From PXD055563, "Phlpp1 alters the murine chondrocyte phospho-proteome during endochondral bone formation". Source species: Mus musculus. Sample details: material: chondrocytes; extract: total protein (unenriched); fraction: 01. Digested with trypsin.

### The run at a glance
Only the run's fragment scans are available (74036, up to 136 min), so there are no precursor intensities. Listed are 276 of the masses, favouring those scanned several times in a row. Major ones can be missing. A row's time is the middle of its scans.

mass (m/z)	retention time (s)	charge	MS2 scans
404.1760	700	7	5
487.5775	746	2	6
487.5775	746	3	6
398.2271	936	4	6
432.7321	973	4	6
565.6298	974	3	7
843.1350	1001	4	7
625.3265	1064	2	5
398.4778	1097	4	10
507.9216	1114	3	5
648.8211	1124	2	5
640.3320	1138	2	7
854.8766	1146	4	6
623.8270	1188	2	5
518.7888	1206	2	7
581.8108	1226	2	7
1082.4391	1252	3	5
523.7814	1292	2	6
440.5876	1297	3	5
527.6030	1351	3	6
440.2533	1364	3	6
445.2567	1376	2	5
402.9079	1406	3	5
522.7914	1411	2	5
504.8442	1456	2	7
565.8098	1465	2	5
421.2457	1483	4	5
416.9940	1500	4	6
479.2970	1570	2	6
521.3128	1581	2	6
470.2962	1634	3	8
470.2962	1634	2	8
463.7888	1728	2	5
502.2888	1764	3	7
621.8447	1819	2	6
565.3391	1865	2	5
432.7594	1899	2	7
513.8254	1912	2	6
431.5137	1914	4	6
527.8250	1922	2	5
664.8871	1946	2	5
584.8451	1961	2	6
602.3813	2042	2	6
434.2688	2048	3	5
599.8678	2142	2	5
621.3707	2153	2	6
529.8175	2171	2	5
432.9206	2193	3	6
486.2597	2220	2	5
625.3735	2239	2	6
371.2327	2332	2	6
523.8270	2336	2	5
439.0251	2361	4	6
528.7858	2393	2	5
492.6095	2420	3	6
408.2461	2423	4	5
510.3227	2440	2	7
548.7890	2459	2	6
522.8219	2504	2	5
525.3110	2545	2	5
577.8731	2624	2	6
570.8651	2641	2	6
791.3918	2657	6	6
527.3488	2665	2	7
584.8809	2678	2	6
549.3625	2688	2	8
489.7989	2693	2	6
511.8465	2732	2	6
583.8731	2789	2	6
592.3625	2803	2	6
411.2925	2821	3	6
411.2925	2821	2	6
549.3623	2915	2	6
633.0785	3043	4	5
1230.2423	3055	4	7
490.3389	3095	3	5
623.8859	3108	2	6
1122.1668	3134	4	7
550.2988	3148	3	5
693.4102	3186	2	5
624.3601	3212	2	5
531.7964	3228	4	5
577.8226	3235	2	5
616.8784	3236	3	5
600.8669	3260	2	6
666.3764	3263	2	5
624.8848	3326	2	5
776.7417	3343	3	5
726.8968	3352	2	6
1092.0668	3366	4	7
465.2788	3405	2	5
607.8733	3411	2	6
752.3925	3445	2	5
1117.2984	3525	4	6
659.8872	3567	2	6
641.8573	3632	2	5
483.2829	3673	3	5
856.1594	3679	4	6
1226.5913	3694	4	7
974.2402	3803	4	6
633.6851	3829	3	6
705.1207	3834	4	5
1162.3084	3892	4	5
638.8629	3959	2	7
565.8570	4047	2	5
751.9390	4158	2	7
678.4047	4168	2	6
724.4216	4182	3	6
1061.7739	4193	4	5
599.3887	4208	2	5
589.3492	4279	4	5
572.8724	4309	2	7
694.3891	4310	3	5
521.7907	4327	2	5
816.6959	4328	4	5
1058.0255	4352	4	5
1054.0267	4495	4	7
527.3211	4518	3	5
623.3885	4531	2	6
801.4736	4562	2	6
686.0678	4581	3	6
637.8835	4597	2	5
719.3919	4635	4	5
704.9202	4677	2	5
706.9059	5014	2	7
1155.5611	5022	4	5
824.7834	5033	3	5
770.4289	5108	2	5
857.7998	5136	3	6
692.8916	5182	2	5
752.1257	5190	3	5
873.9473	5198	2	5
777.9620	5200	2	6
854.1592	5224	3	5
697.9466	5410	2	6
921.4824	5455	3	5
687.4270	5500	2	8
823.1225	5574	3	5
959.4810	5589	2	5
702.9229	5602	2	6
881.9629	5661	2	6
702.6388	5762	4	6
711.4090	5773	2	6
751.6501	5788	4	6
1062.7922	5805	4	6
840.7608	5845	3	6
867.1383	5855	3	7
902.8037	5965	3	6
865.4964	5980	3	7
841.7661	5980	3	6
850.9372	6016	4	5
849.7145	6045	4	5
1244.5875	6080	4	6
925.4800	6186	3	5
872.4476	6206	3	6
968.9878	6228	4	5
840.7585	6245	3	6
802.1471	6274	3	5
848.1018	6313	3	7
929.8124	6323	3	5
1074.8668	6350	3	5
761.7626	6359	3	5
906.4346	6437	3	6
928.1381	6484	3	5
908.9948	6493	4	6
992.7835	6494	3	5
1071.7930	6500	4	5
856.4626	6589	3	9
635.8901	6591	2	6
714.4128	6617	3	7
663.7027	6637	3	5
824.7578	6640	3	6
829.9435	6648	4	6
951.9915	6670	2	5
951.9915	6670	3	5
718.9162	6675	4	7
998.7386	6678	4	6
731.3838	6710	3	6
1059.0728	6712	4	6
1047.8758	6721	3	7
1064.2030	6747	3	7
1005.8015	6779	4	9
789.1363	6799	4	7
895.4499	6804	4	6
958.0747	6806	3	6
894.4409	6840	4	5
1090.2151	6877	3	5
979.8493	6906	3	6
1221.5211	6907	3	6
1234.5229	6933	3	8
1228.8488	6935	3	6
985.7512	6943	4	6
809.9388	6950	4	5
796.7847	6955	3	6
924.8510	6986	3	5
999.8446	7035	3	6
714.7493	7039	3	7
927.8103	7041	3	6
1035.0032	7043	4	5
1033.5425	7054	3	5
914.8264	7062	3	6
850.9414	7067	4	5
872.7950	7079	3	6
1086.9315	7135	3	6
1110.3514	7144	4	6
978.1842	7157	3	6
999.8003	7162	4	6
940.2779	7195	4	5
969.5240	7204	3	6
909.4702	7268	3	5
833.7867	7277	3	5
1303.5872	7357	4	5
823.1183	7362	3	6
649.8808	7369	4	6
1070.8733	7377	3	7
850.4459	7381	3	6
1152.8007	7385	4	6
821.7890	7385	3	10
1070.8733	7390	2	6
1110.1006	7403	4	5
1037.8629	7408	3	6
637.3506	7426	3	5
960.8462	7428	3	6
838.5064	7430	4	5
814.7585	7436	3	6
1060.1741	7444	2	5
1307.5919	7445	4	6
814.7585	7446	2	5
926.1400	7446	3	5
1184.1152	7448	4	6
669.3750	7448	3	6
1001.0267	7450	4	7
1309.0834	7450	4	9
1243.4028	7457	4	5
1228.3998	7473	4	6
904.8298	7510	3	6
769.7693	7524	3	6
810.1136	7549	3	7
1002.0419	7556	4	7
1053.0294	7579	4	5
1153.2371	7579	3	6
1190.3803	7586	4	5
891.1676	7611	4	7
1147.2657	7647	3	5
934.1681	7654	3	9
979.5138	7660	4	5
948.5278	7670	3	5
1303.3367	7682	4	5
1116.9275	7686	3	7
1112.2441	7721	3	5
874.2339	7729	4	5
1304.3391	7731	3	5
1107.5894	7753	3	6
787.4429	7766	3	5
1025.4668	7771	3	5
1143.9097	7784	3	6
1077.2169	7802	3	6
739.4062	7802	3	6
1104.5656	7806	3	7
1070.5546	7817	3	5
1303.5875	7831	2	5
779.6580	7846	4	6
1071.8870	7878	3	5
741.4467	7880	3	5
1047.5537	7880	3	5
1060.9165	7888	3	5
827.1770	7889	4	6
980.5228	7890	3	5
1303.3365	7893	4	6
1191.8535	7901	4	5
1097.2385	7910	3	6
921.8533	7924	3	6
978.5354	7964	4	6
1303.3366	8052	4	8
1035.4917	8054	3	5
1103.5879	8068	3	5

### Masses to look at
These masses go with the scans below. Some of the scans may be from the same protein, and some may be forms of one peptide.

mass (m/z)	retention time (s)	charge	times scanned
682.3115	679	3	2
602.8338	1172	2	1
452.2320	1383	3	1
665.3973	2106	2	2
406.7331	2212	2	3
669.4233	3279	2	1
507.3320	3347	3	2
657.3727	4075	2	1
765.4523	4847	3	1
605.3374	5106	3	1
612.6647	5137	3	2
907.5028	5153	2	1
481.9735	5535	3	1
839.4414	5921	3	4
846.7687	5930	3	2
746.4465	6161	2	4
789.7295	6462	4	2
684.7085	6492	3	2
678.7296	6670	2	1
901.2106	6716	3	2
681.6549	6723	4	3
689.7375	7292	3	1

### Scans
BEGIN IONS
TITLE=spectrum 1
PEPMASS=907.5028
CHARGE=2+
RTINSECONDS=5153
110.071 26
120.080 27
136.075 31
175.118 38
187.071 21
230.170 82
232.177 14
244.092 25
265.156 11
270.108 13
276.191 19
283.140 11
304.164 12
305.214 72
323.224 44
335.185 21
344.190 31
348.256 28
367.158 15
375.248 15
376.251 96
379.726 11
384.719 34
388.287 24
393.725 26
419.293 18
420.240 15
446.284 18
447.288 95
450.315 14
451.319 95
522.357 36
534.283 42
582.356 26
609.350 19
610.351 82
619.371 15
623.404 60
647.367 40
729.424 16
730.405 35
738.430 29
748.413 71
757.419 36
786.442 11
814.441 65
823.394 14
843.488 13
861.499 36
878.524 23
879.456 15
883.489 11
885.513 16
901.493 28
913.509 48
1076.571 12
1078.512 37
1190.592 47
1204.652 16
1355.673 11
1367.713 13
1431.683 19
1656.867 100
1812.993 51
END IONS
Proposed peptides: {"(tmtpro)-AAYFGVYDTAK(tmtpro)": "99%"}
From: ADP/ATP translocase 1 (Slc25a4, P48962)
Fragment matches: 120.080 -> imm. F | 136.075 -> imm. Y | 304.164 -> internal FGV | 305.214 -> intact tag | 348.256 -> a1 | 376.251 -> b1 | 419.293 -> a2 | 447.288 -> b2 | 451.319 -> y1 | 522.357 -> y2 | 582.356 -> a3 | 610.351 -> b3 | 623.404 -> y3 | 729.424 -> a4 | 738.430 -> y4 | 757.419 -> b4 | 786.442 -> a5 | 814.441 -> b5 | 883.489 -> y5-H2O | 885.513 -> a6 | 901.493 -> y5 | 913.509 -> b6 | 1076.571 -> b7 | 1204.652 -> y8 | 1367.713 -> y9

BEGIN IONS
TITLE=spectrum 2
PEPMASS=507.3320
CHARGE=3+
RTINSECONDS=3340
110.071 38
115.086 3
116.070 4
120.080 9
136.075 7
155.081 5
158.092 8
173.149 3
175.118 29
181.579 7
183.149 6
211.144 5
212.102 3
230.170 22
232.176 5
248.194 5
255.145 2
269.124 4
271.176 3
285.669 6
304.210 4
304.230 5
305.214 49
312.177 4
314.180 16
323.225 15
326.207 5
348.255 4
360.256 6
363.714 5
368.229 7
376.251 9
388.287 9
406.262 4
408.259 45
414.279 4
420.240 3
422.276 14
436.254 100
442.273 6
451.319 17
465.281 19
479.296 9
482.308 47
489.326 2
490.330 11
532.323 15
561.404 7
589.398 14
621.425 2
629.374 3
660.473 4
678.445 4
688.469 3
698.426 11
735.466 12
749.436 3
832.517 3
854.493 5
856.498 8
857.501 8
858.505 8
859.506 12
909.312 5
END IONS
Proposed peptides: {"K(tmtpro)GVVPGGGLK(tmtpro)": "85%", "another sequence or form": "15%"}
From: Eukaryotic translation initiation factor 3 subunit J-A (Eif3j1, Q3UGC7) (or a close relative)
Fragment matches: 305.214 -> intact tag | 451.319 -> y1 | 490.330 -> b2 | 561.404 -> a3 | 589.398 -> b3 | 621.425 -> y3 | 660.473 -> a4 | 678.445 -> y4 | 688.469 -> b4 | 735.466 -> y5 | 832.517 -> y6

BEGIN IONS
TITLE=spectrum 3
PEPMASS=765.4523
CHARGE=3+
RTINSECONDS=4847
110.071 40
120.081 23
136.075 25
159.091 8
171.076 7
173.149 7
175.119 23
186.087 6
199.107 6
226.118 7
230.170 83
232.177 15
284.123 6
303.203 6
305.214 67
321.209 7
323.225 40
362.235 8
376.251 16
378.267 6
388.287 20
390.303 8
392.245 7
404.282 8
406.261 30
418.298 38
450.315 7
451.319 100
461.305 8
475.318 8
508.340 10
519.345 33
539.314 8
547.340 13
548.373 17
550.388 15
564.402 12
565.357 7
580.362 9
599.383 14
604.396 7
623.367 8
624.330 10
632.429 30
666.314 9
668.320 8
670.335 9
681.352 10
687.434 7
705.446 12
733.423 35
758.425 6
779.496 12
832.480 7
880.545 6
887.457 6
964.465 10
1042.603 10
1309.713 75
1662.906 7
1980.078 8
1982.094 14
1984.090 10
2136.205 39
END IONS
Proposed peptides: {"(tmtpro)-TLLFTSEGEK(tmtpro)EK(tmtpro)": "99%"}
From: Carbonic anhydrase 5B, mitochondrial (Ca5b, Q9QZA0)
Fragment matches: 120.081 -> imm. F | 305.214 -> intact tag | 378.267 -> a1 | 406.261 -> b1 | 451.319 -> y1 | 519.345 -> b2 | 580.362 -> y2 | 632.429 -> b3 | 758.425 -> y8++ | 779.496 -> b4 | 880.545 -> b5 | 1662.906 -> y9

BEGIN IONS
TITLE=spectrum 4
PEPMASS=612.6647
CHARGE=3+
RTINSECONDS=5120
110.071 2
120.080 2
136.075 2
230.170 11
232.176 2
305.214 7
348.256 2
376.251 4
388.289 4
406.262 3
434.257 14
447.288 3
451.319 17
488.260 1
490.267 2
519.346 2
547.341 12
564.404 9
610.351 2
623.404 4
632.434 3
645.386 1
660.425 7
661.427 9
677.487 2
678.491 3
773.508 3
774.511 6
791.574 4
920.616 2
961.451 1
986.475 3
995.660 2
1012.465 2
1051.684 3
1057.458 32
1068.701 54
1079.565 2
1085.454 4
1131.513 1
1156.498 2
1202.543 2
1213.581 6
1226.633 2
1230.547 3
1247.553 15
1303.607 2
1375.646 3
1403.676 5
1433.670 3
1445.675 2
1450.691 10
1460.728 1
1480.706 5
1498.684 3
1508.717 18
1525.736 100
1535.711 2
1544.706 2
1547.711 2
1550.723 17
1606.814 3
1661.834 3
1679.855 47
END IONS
Proposed peptides: {"(tmtpro)-AAYFGVYDTAK(tmtpro) with a sodium ion in place of a proton (+21.982 Da) (unlocalised)": "40%", "another sequence or form": "60%"}
From: ADP/ATP translocase 1 (Slc25a4, P48962), if the peptide is right
Fragment matches: 120.080 -> imm. F | 136.075 -> imm. Y | 305.214 -> intact tag | 348.256 -> a1 | 376.251 -> b1 | 447.288 -> b2 | 451.319 -> y1 | 610.351 -> b3 | 623.404 -> y3 | 1079.565 -> y7 | 1213.581 -> b8 | 1226.633 -> y8 | 1460.728 -> y10

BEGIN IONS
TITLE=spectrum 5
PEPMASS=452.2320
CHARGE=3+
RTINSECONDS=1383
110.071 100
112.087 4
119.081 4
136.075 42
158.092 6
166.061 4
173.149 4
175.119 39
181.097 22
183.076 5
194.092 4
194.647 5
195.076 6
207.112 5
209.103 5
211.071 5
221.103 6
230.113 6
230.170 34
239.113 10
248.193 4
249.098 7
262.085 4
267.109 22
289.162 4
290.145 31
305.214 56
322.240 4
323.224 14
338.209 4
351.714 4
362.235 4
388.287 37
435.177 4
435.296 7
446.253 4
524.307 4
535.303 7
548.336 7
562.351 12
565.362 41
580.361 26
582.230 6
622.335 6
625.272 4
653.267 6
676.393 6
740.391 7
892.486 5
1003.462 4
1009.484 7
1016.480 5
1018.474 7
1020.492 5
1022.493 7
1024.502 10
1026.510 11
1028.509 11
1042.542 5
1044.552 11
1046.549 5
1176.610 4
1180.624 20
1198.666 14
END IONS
Proposed peptides: {"HEWEAHNK(tmtpro)": "95%"}
From: Spectrin beta chain, non-erythrocytic 1 (Sptbn1, Q62261)
Fragment matches: 110.071 -> imm. H | 239.113 -> a2 | 249.098 -> b2-H2O | 267.109 -> b2 | 305.214 -> intact tag | 351.714 -> y3++ | 435.177 -> b3-H2O | 548.336 -> y2-NH3 | 565.362 -> y2 | 582.230 -> b4 | 625.272 -> a5 | 653.267 -> b5

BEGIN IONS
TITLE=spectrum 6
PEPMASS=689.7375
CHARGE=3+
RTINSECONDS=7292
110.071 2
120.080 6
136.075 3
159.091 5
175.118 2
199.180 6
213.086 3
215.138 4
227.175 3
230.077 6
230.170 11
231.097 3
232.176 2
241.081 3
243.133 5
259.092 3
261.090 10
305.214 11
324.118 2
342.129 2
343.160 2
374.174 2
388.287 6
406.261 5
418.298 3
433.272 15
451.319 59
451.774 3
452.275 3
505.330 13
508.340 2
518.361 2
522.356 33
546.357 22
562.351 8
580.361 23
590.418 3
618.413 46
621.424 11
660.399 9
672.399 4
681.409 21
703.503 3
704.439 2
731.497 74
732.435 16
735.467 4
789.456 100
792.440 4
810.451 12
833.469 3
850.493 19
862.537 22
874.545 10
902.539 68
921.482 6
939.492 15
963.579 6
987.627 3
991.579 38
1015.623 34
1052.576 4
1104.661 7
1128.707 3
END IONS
Proposed peptides: {"(tmtpro)-QLWGLLIEETEK(tmtpro)": "99%"}
From: Spectrin beta chain, non-erythrocytic 1 (Sptbn1, Q62261)
Fragment matches: 159.091 -> imm. W | 199.180 -> internal LL-CO | 213.086 -> internal ET-H2O | 215.138 -> internal IE-CO | 227.175 -> internal LL | 231.097 -> internal ET | 241.081 -> internal EE-H2O | 243.133 -> internal IE | 259.092 -> internal EE | 305.214 -> intact tag | 433.272 -> b1 | 451.319 -> y1 | 518.361 -> a2 | 546.357 -> b2 | 562.351 -> y2-H2O | 580.361 -> y2 | 681.409 -> y3 | 704.439 -> a3 | 732.435 -> b3 | 789.456 -> b4 | 792.440 -> y4-H2O | 810.451 -> y4 | 874.545 -> a5 | 902.539 -> b5 | 921.482 -> y5-H2O | 939.492 -> y5 | 987.627 -> a6 | 1015.623 -> b6 | 1052.576 -> y6 | 1128.707 -> b7

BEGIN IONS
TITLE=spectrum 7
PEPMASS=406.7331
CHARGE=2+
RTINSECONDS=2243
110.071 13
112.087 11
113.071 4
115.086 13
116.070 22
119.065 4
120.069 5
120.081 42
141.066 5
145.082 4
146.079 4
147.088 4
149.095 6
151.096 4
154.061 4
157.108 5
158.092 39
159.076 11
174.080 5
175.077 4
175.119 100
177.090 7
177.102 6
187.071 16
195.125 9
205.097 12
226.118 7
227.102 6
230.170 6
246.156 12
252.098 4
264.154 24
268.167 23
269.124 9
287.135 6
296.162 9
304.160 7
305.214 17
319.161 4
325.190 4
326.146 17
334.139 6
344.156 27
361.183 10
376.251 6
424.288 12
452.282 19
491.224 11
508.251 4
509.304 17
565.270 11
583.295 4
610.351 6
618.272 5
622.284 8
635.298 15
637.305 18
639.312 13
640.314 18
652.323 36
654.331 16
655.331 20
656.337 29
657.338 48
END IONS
Proposed peptides: unidentified

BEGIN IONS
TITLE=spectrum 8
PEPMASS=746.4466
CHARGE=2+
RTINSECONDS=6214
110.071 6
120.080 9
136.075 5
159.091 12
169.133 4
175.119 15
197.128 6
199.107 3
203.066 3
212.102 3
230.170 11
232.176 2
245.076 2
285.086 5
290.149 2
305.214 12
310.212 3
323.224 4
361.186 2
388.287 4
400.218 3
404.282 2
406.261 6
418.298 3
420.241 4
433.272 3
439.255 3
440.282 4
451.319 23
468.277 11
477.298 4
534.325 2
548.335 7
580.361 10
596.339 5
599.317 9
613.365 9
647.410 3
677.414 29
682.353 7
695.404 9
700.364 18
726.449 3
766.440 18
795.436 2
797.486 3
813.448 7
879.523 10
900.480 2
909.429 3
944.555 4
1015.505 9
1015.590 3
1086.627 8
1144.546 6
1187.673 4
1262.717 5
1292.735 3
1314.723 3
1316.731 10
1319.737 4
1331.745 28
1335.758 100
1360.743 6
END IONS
Proposed peptides: {"(tmtpro)-TAAFALPVLER": "99%"}
From: Probable ATP-dependent RNA helicase DDX27 (Ddx27, Q921N6)
Fragment matches: 120.080 -> imm. F | 175.119 -> y1 | 290.149 -> internal AAF | 305.214 -> intact tag | 310.212 -> internal LPV | 361.186 -> internal AAFA | 400.218 -> y3-NH3 | 406.261 -> b1 | 439.255 -> internal PVLE | 477.298 -> b2 | 548.335 -> b3 | 596.339 -> y5-NH3 | 613.365 -> y5 | 695.404 -> b4 | 726.449 -> y6 | 766.440 -> b5 | 797.486 -> y7 | 879.523 -> b6 | 944.555 -> y8 | 1015.590 -> y9 | 1086.627 -> y10
Probably co-isolated: (tmtpro)-YMTISDEWDIPEK(tmtpro)/3 at m/z 745.72, with 451.319 -> y1 | 580.361 -> y2 | 599.317 -> b2 | 677.414 -> y3 | 700.364 -> b3 | 813.448 -> b4 | 900.480 -> b5 | 1015.505 -> b6 | 1144.546 -> b7

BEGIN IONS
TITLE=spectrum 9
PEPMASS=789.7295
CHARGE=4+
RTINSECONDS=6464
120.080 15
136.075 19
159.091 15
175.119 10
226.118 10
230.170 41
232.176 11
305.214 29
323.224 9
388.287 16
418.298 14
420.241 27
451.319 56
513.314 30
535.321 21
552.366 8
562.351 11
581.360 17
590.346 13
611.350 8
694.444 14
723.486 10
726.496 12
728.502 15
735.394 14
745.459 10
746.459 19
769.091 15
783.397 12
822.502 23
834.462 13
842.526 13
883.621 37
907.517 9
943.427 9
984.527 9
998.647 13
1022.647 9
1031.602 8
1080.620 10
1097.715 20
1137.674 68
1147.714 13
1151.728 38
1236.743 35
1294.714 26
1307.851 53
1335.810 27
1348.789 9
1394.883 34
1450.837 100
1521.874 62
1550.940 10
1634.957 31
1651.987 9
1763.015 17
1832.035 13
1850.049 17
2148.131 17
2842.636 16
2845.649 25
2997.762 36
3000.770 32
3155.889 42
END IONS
Proposed peptides: unknown

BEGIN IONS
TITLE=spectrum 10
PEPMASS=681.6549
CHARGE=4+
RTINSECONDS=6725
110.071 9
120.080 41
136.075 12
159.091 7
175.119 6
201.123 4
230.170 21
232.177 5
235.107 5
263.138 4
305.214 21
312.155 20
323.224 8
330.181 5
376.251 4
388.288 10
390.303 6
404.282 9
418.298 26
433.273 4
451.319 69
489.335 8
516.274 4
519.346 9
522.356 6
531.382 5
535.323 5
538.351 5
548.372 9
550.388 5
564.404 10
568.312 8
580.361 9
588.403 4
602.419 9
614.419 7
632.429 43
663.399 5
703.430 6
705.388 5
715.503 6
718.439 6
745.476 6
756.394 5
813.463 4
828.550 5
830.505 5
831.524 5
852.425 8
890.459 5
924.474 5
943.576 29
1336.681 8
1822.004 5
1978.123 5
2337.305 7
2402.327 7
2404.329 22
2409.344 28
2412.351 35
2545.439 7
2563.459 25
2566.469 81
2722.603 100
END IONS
Proposed peptides: {"(tmtpro)-IIVDELK(tmtpro)QEVISTSSK(tmtpro) + a sodium ion in place of a proton (+21.982 Da) (site open)": "40%", "another sequence or form": "60%"}
From: Small ribosomal subunit protein RACK1 (Rack1, P68040), if the peptide is right
Fragment matches: 305.214 -> intact tag | 390.303 -> a1 | 418.298 -> b1 | 451.319 -> y1 | 531.382 -> b2 | 538.351 -> y2 | 745.476 -> b4 | 813.463 -> y5

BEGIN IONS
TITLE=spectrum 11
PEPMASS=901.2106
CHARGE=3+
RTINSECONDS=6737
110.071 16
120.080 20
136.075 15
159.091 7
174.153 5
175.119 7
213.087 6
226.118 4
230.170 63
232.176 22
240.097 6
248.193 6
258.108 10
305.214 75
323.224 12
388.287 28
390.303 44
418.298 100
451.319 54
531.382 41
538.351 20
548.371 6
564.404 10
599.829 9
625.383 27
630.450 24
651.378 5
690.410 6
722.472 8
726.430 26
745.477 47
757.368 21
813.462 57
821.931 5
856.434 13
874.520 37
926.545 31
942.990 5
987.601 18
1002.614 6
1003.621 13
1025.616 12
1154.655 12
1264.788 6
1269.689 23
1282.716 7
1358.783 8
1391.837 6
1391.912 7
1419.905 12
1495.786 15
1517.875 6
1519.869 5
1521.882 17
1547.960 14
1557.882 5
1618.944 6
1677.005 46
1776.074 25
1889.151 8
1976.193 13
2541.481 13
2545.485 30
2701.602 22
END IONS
Proposed peptides: {"(tmtpro)-IIVDELK(tmtpro)QEVISTSSK(tmtpro)": "99%"}
From: Small ribosomal subunit protein RACK1 (Rack1, P68040)
Fragment matches: 240.097 -> internal QE-H2O | 258.108 -> internal QE | 305.214 -> intact tag | 390.303 -> a1 | 418.298 -> b1 | 451.319 -> y1 | 531.382 -> b2 | 538.351 -> y2 | 625.383 -> y3 | 630.450 -> b3 | 690.410 -> internal K(tmtpro)QE | 726.430 -> y4 | 745.477 -> b4 | 813.462 -> y5 | 874.520 -> b5 | 926.545 -> y6 | 987.601 -> b6 | 1025.616 -> y7 | 1154.655 -> y8 | 1282.716 -> y9 | 1391.912 -> a7 | 1419.905 -> b7 | 1547.960 -> b8 | 1677.005 -> b9 | 1776.074 -> b10 | 1889.151 -> b11 | 1976.193 -> b12 | 2701.602 -> prec

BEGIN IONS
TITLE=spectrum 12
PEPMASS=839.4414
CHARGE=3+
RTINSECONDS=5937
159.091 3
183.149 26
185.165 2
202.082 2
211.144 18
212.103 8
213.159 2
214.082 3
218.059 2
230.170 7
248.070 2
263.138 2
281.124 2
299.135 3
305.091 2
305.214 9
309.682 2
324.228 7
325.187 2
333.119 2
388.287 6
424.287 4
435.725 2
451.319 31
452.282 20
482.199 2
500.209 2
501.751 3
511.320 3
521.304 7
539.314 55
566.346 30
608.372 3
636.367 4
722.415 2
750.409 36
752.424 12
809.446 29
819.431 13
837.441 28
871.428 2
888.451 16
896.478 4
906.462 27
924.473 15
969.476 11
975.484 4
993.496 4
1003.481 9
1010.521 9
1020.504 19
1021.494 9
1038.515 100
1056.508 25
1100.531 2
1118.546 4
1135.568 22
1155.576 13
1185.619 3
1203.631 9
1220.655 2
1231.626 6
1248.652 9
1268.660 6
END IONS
Proposed peptides: {"(tmtpro)-FSPNSSNPIIVSC(cam)GWDK(tmtpro)": "99%"}
From: Small ribosomal subunit protein RACK1 (Rack1, P68040)
Fragment matches: 159.091 -> imm. W | 183.149 -> internal PI-CO | 185.165 -> internal IV-CO | 202.082 -> internal NS | 211.144 -> internal PI | 212.103 -> internal PN | 213.159 -> internal IV | 218.059 -> internal C(cam)G | 248.070 -> internal SC(cam) | 281.124 -> internal SPN-H2O | 299.135 -> internal SPN | 305.091 -> internal SC(cam)G | 305.214 -> intact tag | 324.228 -> internal PII | 325.187 -> internal NPI | 424.287 -> a1 | 451.319 -> y1 | 452.282 -> b1 | 500.209 -> internal PNSSN | 511.320 -> a2 | 521.304 -> b2-H2O | 539.314 -> b2 | 566.346 -> y2 | 608.372 -> a3 | 636.367 -> b3 | 722.415 -> a4 | 750.409 -> b4 | 752.424 -> y3 | 809.446 -> y4 | 819.431 -> b5-H2O | 837.441 -> b5 | 896.478 -> a6 | 906.462 -> b6-H2O | 924.473 -> b6 | 969.476 -> y5 | 1010.521 -> a7 | 1020.504 -> b7-H2O | 1021.494 -> b7-NH3 | 1038.515 -> b7 | 1056.508 -> y6 | 1118.546 -> b8-NH3 | 1135.568 -> b8 | 1155.576 -> y7 | 1220.655 -> a9 | 1231.626 -> b9-NH3 | 1248.652 -> b9 | 1268.660 -> y8

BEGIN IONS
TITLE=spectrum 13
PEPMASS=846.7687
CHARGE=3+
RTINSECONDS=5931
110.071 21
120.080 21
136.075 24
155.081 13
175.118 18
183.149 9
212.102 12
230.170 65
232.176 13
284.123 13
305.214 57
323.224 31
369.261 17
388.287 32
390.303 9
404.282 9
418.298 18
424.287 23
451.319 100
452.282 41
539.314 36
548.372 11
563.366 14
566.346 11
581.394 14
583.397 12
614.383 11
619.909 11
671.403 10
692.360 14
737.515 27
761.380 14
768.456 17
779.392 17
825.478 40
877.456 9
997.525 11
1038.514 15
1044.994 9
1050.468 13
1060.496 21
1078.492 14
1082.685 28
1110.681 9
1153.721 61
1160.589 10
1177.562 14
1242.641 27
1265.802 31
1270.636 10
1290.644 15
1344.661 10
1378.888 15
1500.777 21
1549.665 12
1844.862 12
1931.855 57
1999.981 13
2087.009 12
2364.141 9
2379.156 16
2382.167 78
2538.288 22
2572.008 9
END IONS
Proposed peptides: {"(tmtpro)-FSPNSSNPIIVSC(cam)GWDK(tmtpro) and a sodium ion in place of a proton (+21.982 Da), position not fixed by the fragments": "40%", "another sequence or form": "60%"}
From: Small ribosomal subunit protein RACK1 (Rack1, P68040), if the peptide is right
Fragment matches: 120.080 -> imm. F | 305.214 -> intact tag | 424.287 -> a1 | 451.319 -> y1 | 452.282 -> b1 | 539.314 -> b2 | 1038.514 -> b7 | 1078.492 -> y6 | 1177.562 -> y7 | 1290.644 -> y8 | 1500.777 -> y10 | 1999.981 -> y15 | 2087.009 -> y16 | 2538.288 -> prec

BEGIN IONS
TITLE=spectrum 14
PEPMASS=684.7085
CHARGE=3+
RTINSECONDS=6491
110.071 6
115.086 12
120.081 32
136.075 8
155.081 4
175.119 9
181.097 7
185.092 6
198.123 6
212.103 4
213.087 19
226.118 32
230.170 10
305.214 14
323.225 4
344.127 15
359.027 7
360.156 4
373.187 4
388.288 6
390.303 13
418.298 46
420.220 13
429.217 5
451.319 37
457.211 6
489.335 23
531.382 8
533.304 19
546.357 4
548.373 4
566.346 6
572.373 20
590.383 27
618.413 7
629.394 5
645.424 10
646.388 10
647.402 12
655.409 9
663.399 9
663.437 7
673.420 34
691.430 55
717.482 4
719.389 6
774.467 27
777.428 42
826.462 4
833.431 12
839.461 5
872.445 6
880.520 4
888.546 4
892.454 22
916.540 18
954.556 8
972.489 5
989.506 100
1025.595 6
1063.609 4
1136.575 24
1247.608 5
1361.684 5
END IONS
Proposed peptides: {"(tmtpro)-IATTPQFPDMILSASR": "99%"}
From: Small ribosomal subunit protein RACK1 (Rack1, P68040)
Fragment matches: 120.081 -> imm. F | 175.119 -> y1 | 185.092 -> internal PD-CO | 198.123 -> internal PQ-CO | 213.087 -> internal PD | 226.118 -> internal PQ | 305.214 -> intact tag | 344.127 -> internal PDM | 360.156 -> internal FPD | 373.187 -> internal PQF | 390.303 -> a1 | 418.298 -> b1 | 420.220 -> y4 | 457.211 -> internal PDMI | 489.335 -> b2 | 533.304 -> y5 | 572.373 -> b3-H2O | 590.383 -> b3 | 646.388 -> y6 | 663.437 -> a4 | 673.420 -> b4-H2O | 691.430 -> b4 | 777.428 -> y7 | 888.546 -> a6 | 892.454 -> y8 | 916.540 -> b6 | 972.489 -> y9-NH3 | 989.506 -> y9 | 1063.609 -> b7 | 1136.575 -> y10 | 1247.608 -> y11-NH3 | 1361.684 -> y12

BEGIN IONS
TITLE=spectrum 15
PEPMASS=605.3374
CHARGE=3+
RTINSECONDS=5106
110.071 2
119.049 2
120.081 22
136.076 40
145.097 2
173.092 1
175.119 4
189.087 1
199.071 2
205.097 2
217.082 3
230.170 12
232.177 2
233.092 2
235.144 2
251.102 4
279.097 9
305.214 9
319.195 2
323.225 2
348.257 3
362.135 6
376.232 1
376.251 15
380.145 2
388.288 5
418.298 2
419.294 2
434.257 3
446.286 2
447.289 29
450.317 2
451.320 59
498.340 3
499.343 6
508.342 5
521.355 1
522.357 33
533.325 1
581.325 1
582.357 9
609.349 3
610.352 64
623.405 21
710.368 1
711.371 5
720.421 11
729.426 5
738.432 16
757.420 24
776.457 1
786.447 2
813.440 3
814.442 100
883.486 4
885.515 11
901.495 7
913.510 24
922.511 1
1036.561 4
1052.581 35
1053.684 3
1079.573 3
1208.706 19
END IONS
Same neutral mass as scan 1, at another charge. Recurring here: that scan's b4, b5, b6, y1, y2, y3, y4 and y5.
Proposed peptides: {"(tmtpro)-AAYFGVYDTAK(tmtpro)": "99%"}
From: ADP/ATP translocase 1 (Slc25a4, P48962)
Fragment matches: 120.081 -> imm. F | 136.076 -> imm. Y | 145.097 -> internal TA-CO | 173.092 -> internal TA | 189.087 -> internal DT-CO | 199.071 -> internal DT-H2O | 205.097 -> internal FG | 217.082 -> internal DT | 251.102 -> internal YD-CO | 279.097 -> internal YD | 305.214 -> intact tag | 348.257 -> a1 | 362.135 -> internal YDT-H2O | 376.251 -> b1 | 380.145 -> internal YDT | 419.294 -> a2 | 447.289 -> b2 | 451.320 -> y1 | 522.357 -> y2 | 582.357 -> a3 | 610.352 -> b3 | 623.405 -> y3 | 711.371 -> y10-NH3++ | 720.421 -> y4-H2O | 729.426 -> a4 | 738.432 -> y4 | 757.420 -> b4 | 786.447 -> a5 | 814.442 -> b5 | 883.486 -> y5-H2O | 885.515 -> a6 | 901.495 -> y5 | 913.510 -> b6

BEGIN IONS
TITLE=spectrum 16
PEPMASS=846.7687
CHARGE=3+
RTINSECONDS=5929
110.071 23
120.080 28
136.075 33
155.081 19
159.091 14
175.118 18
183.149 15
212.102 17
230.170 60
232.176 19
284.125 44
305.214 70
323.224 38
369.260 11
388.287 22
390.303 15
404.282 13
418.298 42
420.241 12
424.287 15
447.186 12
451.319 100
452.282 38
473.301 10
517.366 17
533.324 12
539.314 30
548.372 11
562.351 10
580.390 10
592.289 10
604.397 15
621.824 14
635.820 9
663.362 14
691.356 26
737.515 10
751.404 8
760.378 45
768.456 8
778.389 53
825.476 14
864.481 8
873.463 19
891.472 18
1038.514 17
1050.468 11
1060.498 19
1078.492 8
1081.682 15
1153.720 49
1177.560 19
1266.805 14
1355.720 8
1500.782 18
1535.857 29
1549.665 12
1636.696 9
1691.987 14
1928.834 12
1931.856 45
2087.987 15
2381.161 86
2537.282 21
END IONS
Proposed peptides: {"(tmtpro)-FSPNSSNPIIVSC(cam)GWDK(tmtpro) + a sodium ion in place of a proton (+21.982 Da) (site open)": "40%", "another sequence or form": "60%"}
From: Small ribosomal subunit protein RACK1 (Rack1, P68040), if the peptide is right
Fragment matches: 120.080 -> imm. F | 159.091 -> imm. W | 305.214 -> intact tag | 424.287 -> a1 | 451.319 -> y1 | 452.282 -> b1 | 539.314 -> b2 | 1038.514 -> b7 | 1078.492 -> y6 | 1177.560 -> y7 | 1500.782 -> y10 | 2087.987 -> b16

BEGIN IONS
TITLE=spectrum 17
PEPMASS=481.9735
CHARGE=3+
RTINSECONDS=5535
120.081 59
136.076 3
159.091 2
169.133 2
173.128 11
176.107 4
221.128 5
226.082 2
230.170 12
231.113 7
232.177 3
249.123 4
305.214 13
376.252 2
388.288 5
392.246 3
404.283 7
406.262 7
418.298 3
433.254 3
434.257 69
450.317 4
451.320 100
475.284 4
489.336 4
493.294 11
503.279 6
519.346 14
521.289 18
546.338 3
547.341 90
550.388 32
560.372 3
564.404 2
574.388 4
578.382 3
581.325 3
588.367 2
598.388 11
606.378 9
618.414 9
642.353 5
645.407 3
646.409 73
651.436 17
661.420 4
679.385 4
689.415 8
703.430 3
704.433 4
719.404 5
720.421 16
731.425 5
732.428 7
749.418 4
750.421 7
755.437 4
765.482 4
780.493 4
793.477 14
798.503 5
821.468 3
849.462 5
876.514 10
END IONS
Proposed peptides: {"(tmtpro)-EIVFTVK(tmtpro)": "99%"}
From: Lathosterol oxidase (Sc5d, O88822)
Fragment matches: 120.081 -> imm. F | 221.128 -> internal FT-CO | 231.113 -> internal FT-H2O | 249.123 -> internal FT | 305.214 -> intact tag | 406.262 -> a1 | 434.257 -> b1 | 451.320 -> y1 | 519.346 -> a2 | 547.341 -> b2 | 550.388 -> y2 | 618.414 -> a3 | 646.409 -> b3 | 651.436 -> y3 | 765.482 -> a4 | 780.493 -> y4-H2O | 793.477 -> b4 | 798.503 -> y4 | 876.514 -> b5-H2O

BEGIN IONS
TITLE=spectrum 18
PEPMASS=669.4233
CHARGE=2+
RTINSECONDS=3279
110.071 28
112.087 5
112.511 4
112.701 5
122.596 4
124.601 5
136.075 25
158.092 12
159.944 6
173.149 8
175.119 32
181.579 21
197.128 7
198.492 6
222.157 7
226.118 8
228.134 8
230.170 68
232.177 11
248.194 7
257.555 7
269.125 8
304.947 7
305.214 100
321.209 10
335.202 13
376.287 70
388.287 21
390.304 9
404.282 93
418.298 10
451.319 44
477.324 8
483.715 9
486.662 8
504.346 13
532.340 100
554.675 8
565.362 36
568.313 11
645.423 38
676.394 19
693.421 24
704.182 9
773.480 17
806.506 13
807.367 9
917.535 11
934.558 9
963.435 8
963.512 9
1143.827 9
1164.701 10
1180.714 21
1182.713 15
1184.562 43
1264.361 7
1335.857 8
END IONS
Proposed peptides: {"(tmtpro)-VQGALNK(tmtpro)": "80%", "another sequence or form": "20%"}
From: Bile salt export pump (Abcb11, Q9QY30), if the peptide is right
Fragment matches: 305.214 -> intact tag | 376.287 -> a1 | 404.282 -> b1 | 451.319 -> y1 | 504.346 -> a2 | 532.340 -> b2 | 565.362 -> y2 | 773.480 -> b5 | 806.506 -> y5 | 917.535 -> y6-NH3 | 934.558 -> y6

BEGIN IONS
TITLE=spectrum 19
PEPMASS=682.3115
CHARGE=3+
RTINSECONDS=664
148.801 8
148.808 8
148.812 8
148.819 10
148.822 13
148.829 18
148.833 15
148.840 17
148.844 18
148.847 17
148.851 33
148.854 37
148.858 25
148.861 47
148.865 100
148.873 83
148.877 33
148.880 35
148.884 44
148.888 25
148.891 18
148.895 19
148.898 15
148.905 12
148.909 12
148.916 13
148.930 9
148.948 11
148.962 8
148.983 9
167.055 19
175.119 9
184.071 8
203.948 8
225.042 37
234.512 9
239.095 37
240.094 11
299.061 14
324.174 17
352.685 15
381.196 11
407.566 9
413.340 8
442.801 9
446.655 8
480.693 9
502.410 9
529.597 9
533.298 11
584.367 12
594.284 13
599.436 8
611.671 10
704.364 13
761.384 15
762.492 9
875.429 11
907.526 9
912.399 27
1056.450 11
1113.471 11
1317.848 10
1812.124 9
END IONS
Proposed peptides: {"(tmtpro)-GGGGGGGGGGGGGSGSSSGSSTSR": "90%"}
From: Phosphatidylinositol 4-kinase alpha (Pi4ka, E9Q3L2)
Fragment matches: 175.119 -> y1 | 533.298 -> b4 | 594.284 -> y6 | 704.364 -> b7 | 761.384 -> b8 | 875.429 -> b10 | 912.399 -> y10 | 1056.450 -> y12 | 1113.471 -> y13

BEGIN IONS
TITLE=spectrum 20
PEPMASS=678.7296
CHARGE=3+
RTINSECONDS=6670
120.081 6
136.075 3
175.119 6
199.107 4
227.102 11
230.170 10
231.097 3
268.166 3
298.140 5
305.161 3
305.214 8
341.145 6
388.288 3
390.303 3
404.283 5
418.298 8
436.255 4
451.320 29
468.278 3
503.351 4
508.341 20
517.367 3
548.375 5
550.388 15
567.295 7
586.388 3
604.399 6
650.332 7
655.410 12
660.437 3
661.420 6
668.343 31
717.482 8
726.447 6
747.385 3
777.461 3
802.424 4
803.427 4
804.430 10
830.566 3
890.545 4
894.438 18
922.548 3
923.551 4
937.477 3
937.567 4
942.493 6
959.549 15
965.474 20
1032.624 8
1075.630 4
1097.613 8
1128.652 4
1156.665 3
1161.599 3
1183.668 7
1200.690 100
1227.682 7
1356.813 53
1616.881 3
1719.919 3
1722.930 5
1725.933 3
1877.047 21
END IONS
Proposed peptides: {"(tmtpro)-IVAATLSDPELFK(tmtpro) and a sodium ion in place of a proton (+21.982 Da), position not fixed by the fragments": "35%", "another sequence or form": "65%"}
From: Aspartate aminotransferase, cytoplasmic (Got1, P05201), if the peptide is right
Fragment matches: 120.081 -> imm. F | 305.214 -> intact tag | 390.303 -> a1 | 418.298 -> b1 | 451.320 -> y1 | 517.367 -> b2 | 959.549 -> y5 | 1075.630 -> b8 | 1161.599 -> y7 | 1616.881 -> y12

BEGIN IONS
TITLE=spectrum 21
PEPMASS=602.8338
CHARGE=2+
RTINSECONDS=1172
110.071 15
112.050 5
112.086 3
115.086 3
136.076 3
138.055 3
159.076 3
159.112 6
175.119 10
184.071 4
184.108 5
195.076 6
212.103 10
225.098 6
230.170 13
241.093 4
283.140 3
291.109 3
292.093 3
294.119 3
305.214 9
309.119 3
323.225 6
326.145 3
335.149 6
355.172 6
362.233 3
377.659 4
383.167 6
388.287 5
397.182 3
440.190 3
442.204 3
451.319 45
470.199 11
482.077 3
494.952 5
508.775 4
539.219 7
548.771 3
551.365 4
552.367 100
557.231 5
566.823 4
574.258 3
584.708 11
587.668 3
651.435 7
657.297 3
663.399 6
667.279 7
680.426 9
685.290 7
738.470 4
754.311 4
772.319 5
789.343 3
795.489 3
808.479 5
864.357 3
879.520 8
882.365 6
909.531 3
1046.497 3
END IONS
Proposed peptides: {"NPNAQQTK(tmtpro)": "99%"}
From: Helicase-like transcription factor (Hltf, Q6PCN7)
Fragment matches: 184.108 -> a2 | 195.076 -> b2-NH3 | 212.103 -> b2 | 283.140 -> internal PNA | 305.214 -> intact tag | 309.119 -> b3-NH3 | 326.145 -> b3 | 397.182 -> b4 | 442.204 -> internal NAQQ | 451.319 -> y1 | 552.367 -> y2 | 663.399 -> y3-NH3 | 680.426 -> y3 | 808.479 -> y4 | 879.520 -> y5

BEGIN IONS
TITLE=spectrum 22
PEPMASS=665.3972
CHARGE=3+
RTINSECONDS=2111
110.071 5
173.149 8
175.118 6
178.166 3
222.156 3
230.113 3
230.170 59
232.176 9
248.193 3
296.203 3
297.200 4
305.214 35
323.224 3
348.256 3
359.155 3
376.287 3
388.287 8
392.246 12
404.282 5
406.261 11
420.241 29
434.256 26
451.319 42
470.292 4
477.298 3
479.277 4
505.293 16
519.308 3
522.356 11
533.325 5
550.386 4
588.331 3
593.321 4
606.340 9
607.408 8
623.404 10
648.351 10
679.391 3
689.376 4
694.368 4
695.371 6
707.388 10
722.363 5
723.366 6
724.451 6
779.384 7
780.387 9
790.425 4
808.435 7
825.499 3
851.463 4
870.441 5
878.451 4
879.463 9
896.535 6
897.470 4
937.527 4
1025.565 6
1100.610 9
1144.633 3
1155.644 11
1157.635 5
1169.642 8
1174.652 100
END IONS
Proposed peptides: unassigned

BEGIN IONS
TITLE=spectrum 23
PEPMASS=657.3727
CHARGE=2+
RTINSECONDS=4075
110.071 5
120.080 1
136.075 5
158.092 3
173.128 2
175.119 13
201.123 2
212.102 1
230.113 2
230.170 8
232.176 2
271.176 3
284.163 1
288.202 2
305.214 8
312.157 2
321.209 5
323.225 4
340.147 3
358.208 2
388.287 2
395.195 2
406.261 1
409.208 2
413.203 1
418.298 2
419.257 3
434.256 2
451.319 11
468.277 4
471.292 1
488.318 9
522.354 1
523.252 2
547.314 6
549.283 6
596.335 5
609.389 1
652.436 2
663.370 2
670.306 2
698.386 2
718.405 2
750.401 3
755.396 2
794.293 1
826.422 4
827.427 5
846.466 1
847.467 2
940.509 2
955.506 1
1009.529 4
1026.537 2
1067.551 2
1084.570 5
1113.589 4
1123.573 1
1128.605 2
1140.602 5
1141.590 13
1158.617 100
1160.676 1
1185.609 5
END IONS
Proposed peptides: {"(tmtpro)-YQTELSLR": "99%"}
Fragment matches: 136.075 -> imm. Y | 158.092 -> y1-NH3 | 175.119 -> y1 | 271.176 -> y2-NH3 | 288.202 -> y2 | 305.214 -> intact tag | 358.208 -> y3-NH3 | 468.277 -> b1 | 471.292 -> y4-NH3 | 488.318 -> y4 | 596.335 -> b2 | 718.405 -> y6 | 826.422 -> b4 | 846.466 -> y7 | 1026.537 -> b6

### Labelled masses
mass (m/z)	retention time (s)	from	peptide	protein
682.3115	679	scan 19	(tmtpro)-GGGGGGGGGGGGGSGSSSGSSTSR	Pi4ka
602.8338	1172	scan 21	NPNAQQTK(tmtpro)	Hltf
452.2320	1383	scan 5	HEWEAHNK(tmtpro)	Sptbn1
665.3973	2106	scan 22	no label	-
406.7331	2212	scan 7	no label	-
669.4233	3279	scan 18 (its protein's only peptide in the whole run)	(tmtpro)-VQGALNK(tmtpro) (uncertain)	Abcb11, if the peptide is right (rests on one peptide)
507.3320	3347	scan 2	K(tmtpro)GVVPGGGLK(tmtpro)	Eif3j1 (or a close relative)
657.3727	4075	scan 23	(tmtpro)-YQTELSLR	-
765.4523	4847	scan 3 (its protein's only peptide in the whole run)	(tmtpro)-TLLFTSEGEK(tmtpro)EK(tmtpro)	Ca5b (rests on one peptide)
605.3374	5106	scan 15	(tmtpro)-AAYFGVYDTAK(tmtpro)	Slc25a4
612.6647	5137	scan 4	(tmtpro)-AAYFGVYDTAK(tmtpro) with a sodium ion in place of a proton (+21.982 Da); the site is not settled (only a guess)	Slc25a4, if the peptide is right
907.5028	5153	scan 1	(tmtpro)-AAYFGVYDTAK(tmtpro)	Slc25a4
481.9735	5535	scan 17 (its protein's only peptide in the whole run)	(tmtpro)-EIVFTVK(tmtpro)	Sc5d (rests on one peptide)
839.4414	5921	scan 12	(tmtpro)-FSPNSSNPIIVSC(cam)GWDK(tmtpro)	Rack1
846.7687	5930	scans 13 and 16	(tmtpro)-FSPNSSNPIIVSC(cam)GWDK(tmtpro) plus a sodium ion in place of a proton (+21.982 Da), site not determined (only a guess)	Rack1, if the peptide is right
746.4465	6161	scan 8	(tmtpro)-TAAFALPVLER	Ddx27
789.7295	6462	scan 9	no label	-
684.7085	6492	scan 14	(tmtpro)-IATTPQFPDMILSASR	Rack1
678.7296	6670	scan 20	(tmtpro)-IVAATLSDPELFK(tmtpro) with a sodium ion in place of a proton (+21.982 Da); the site is not settled (only a guess)	Got1, if the peptide is right
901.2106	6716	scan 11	(tmtpro)-IIVDELK(tmtpro)QEVISTSSK(tmtpro)	Rack1
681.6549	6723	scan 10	(tmtpro)-IIVDELK(tmtpro)QEVISTSSK(tmtpro) plus a sodium ion in place of a proton (+21.982 Da), site not determined (only a guess)	Rack1, if the peptide is right
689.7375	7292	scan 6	(tmtpro)-QLWGLLIEETEK(tmtpro)	Sptbn1

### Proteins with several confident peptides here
- Scans 5 and 6: 2 peptides of Spectrin beta chain, non-erythrocytic 1 (Sptbn1, Q62261). These scans cover residues 1572-1583 and 2207-2214 of its 2363 residues.
- Scans 11, 12 and 14: 3 peptides of Small ribosomal subunit protein RACK1 (Rack1, P68040). These scans cover residues 21-36, 156-172 and 265-280 of its 317 residues. Scans 10, 13 and 16 may belong here too.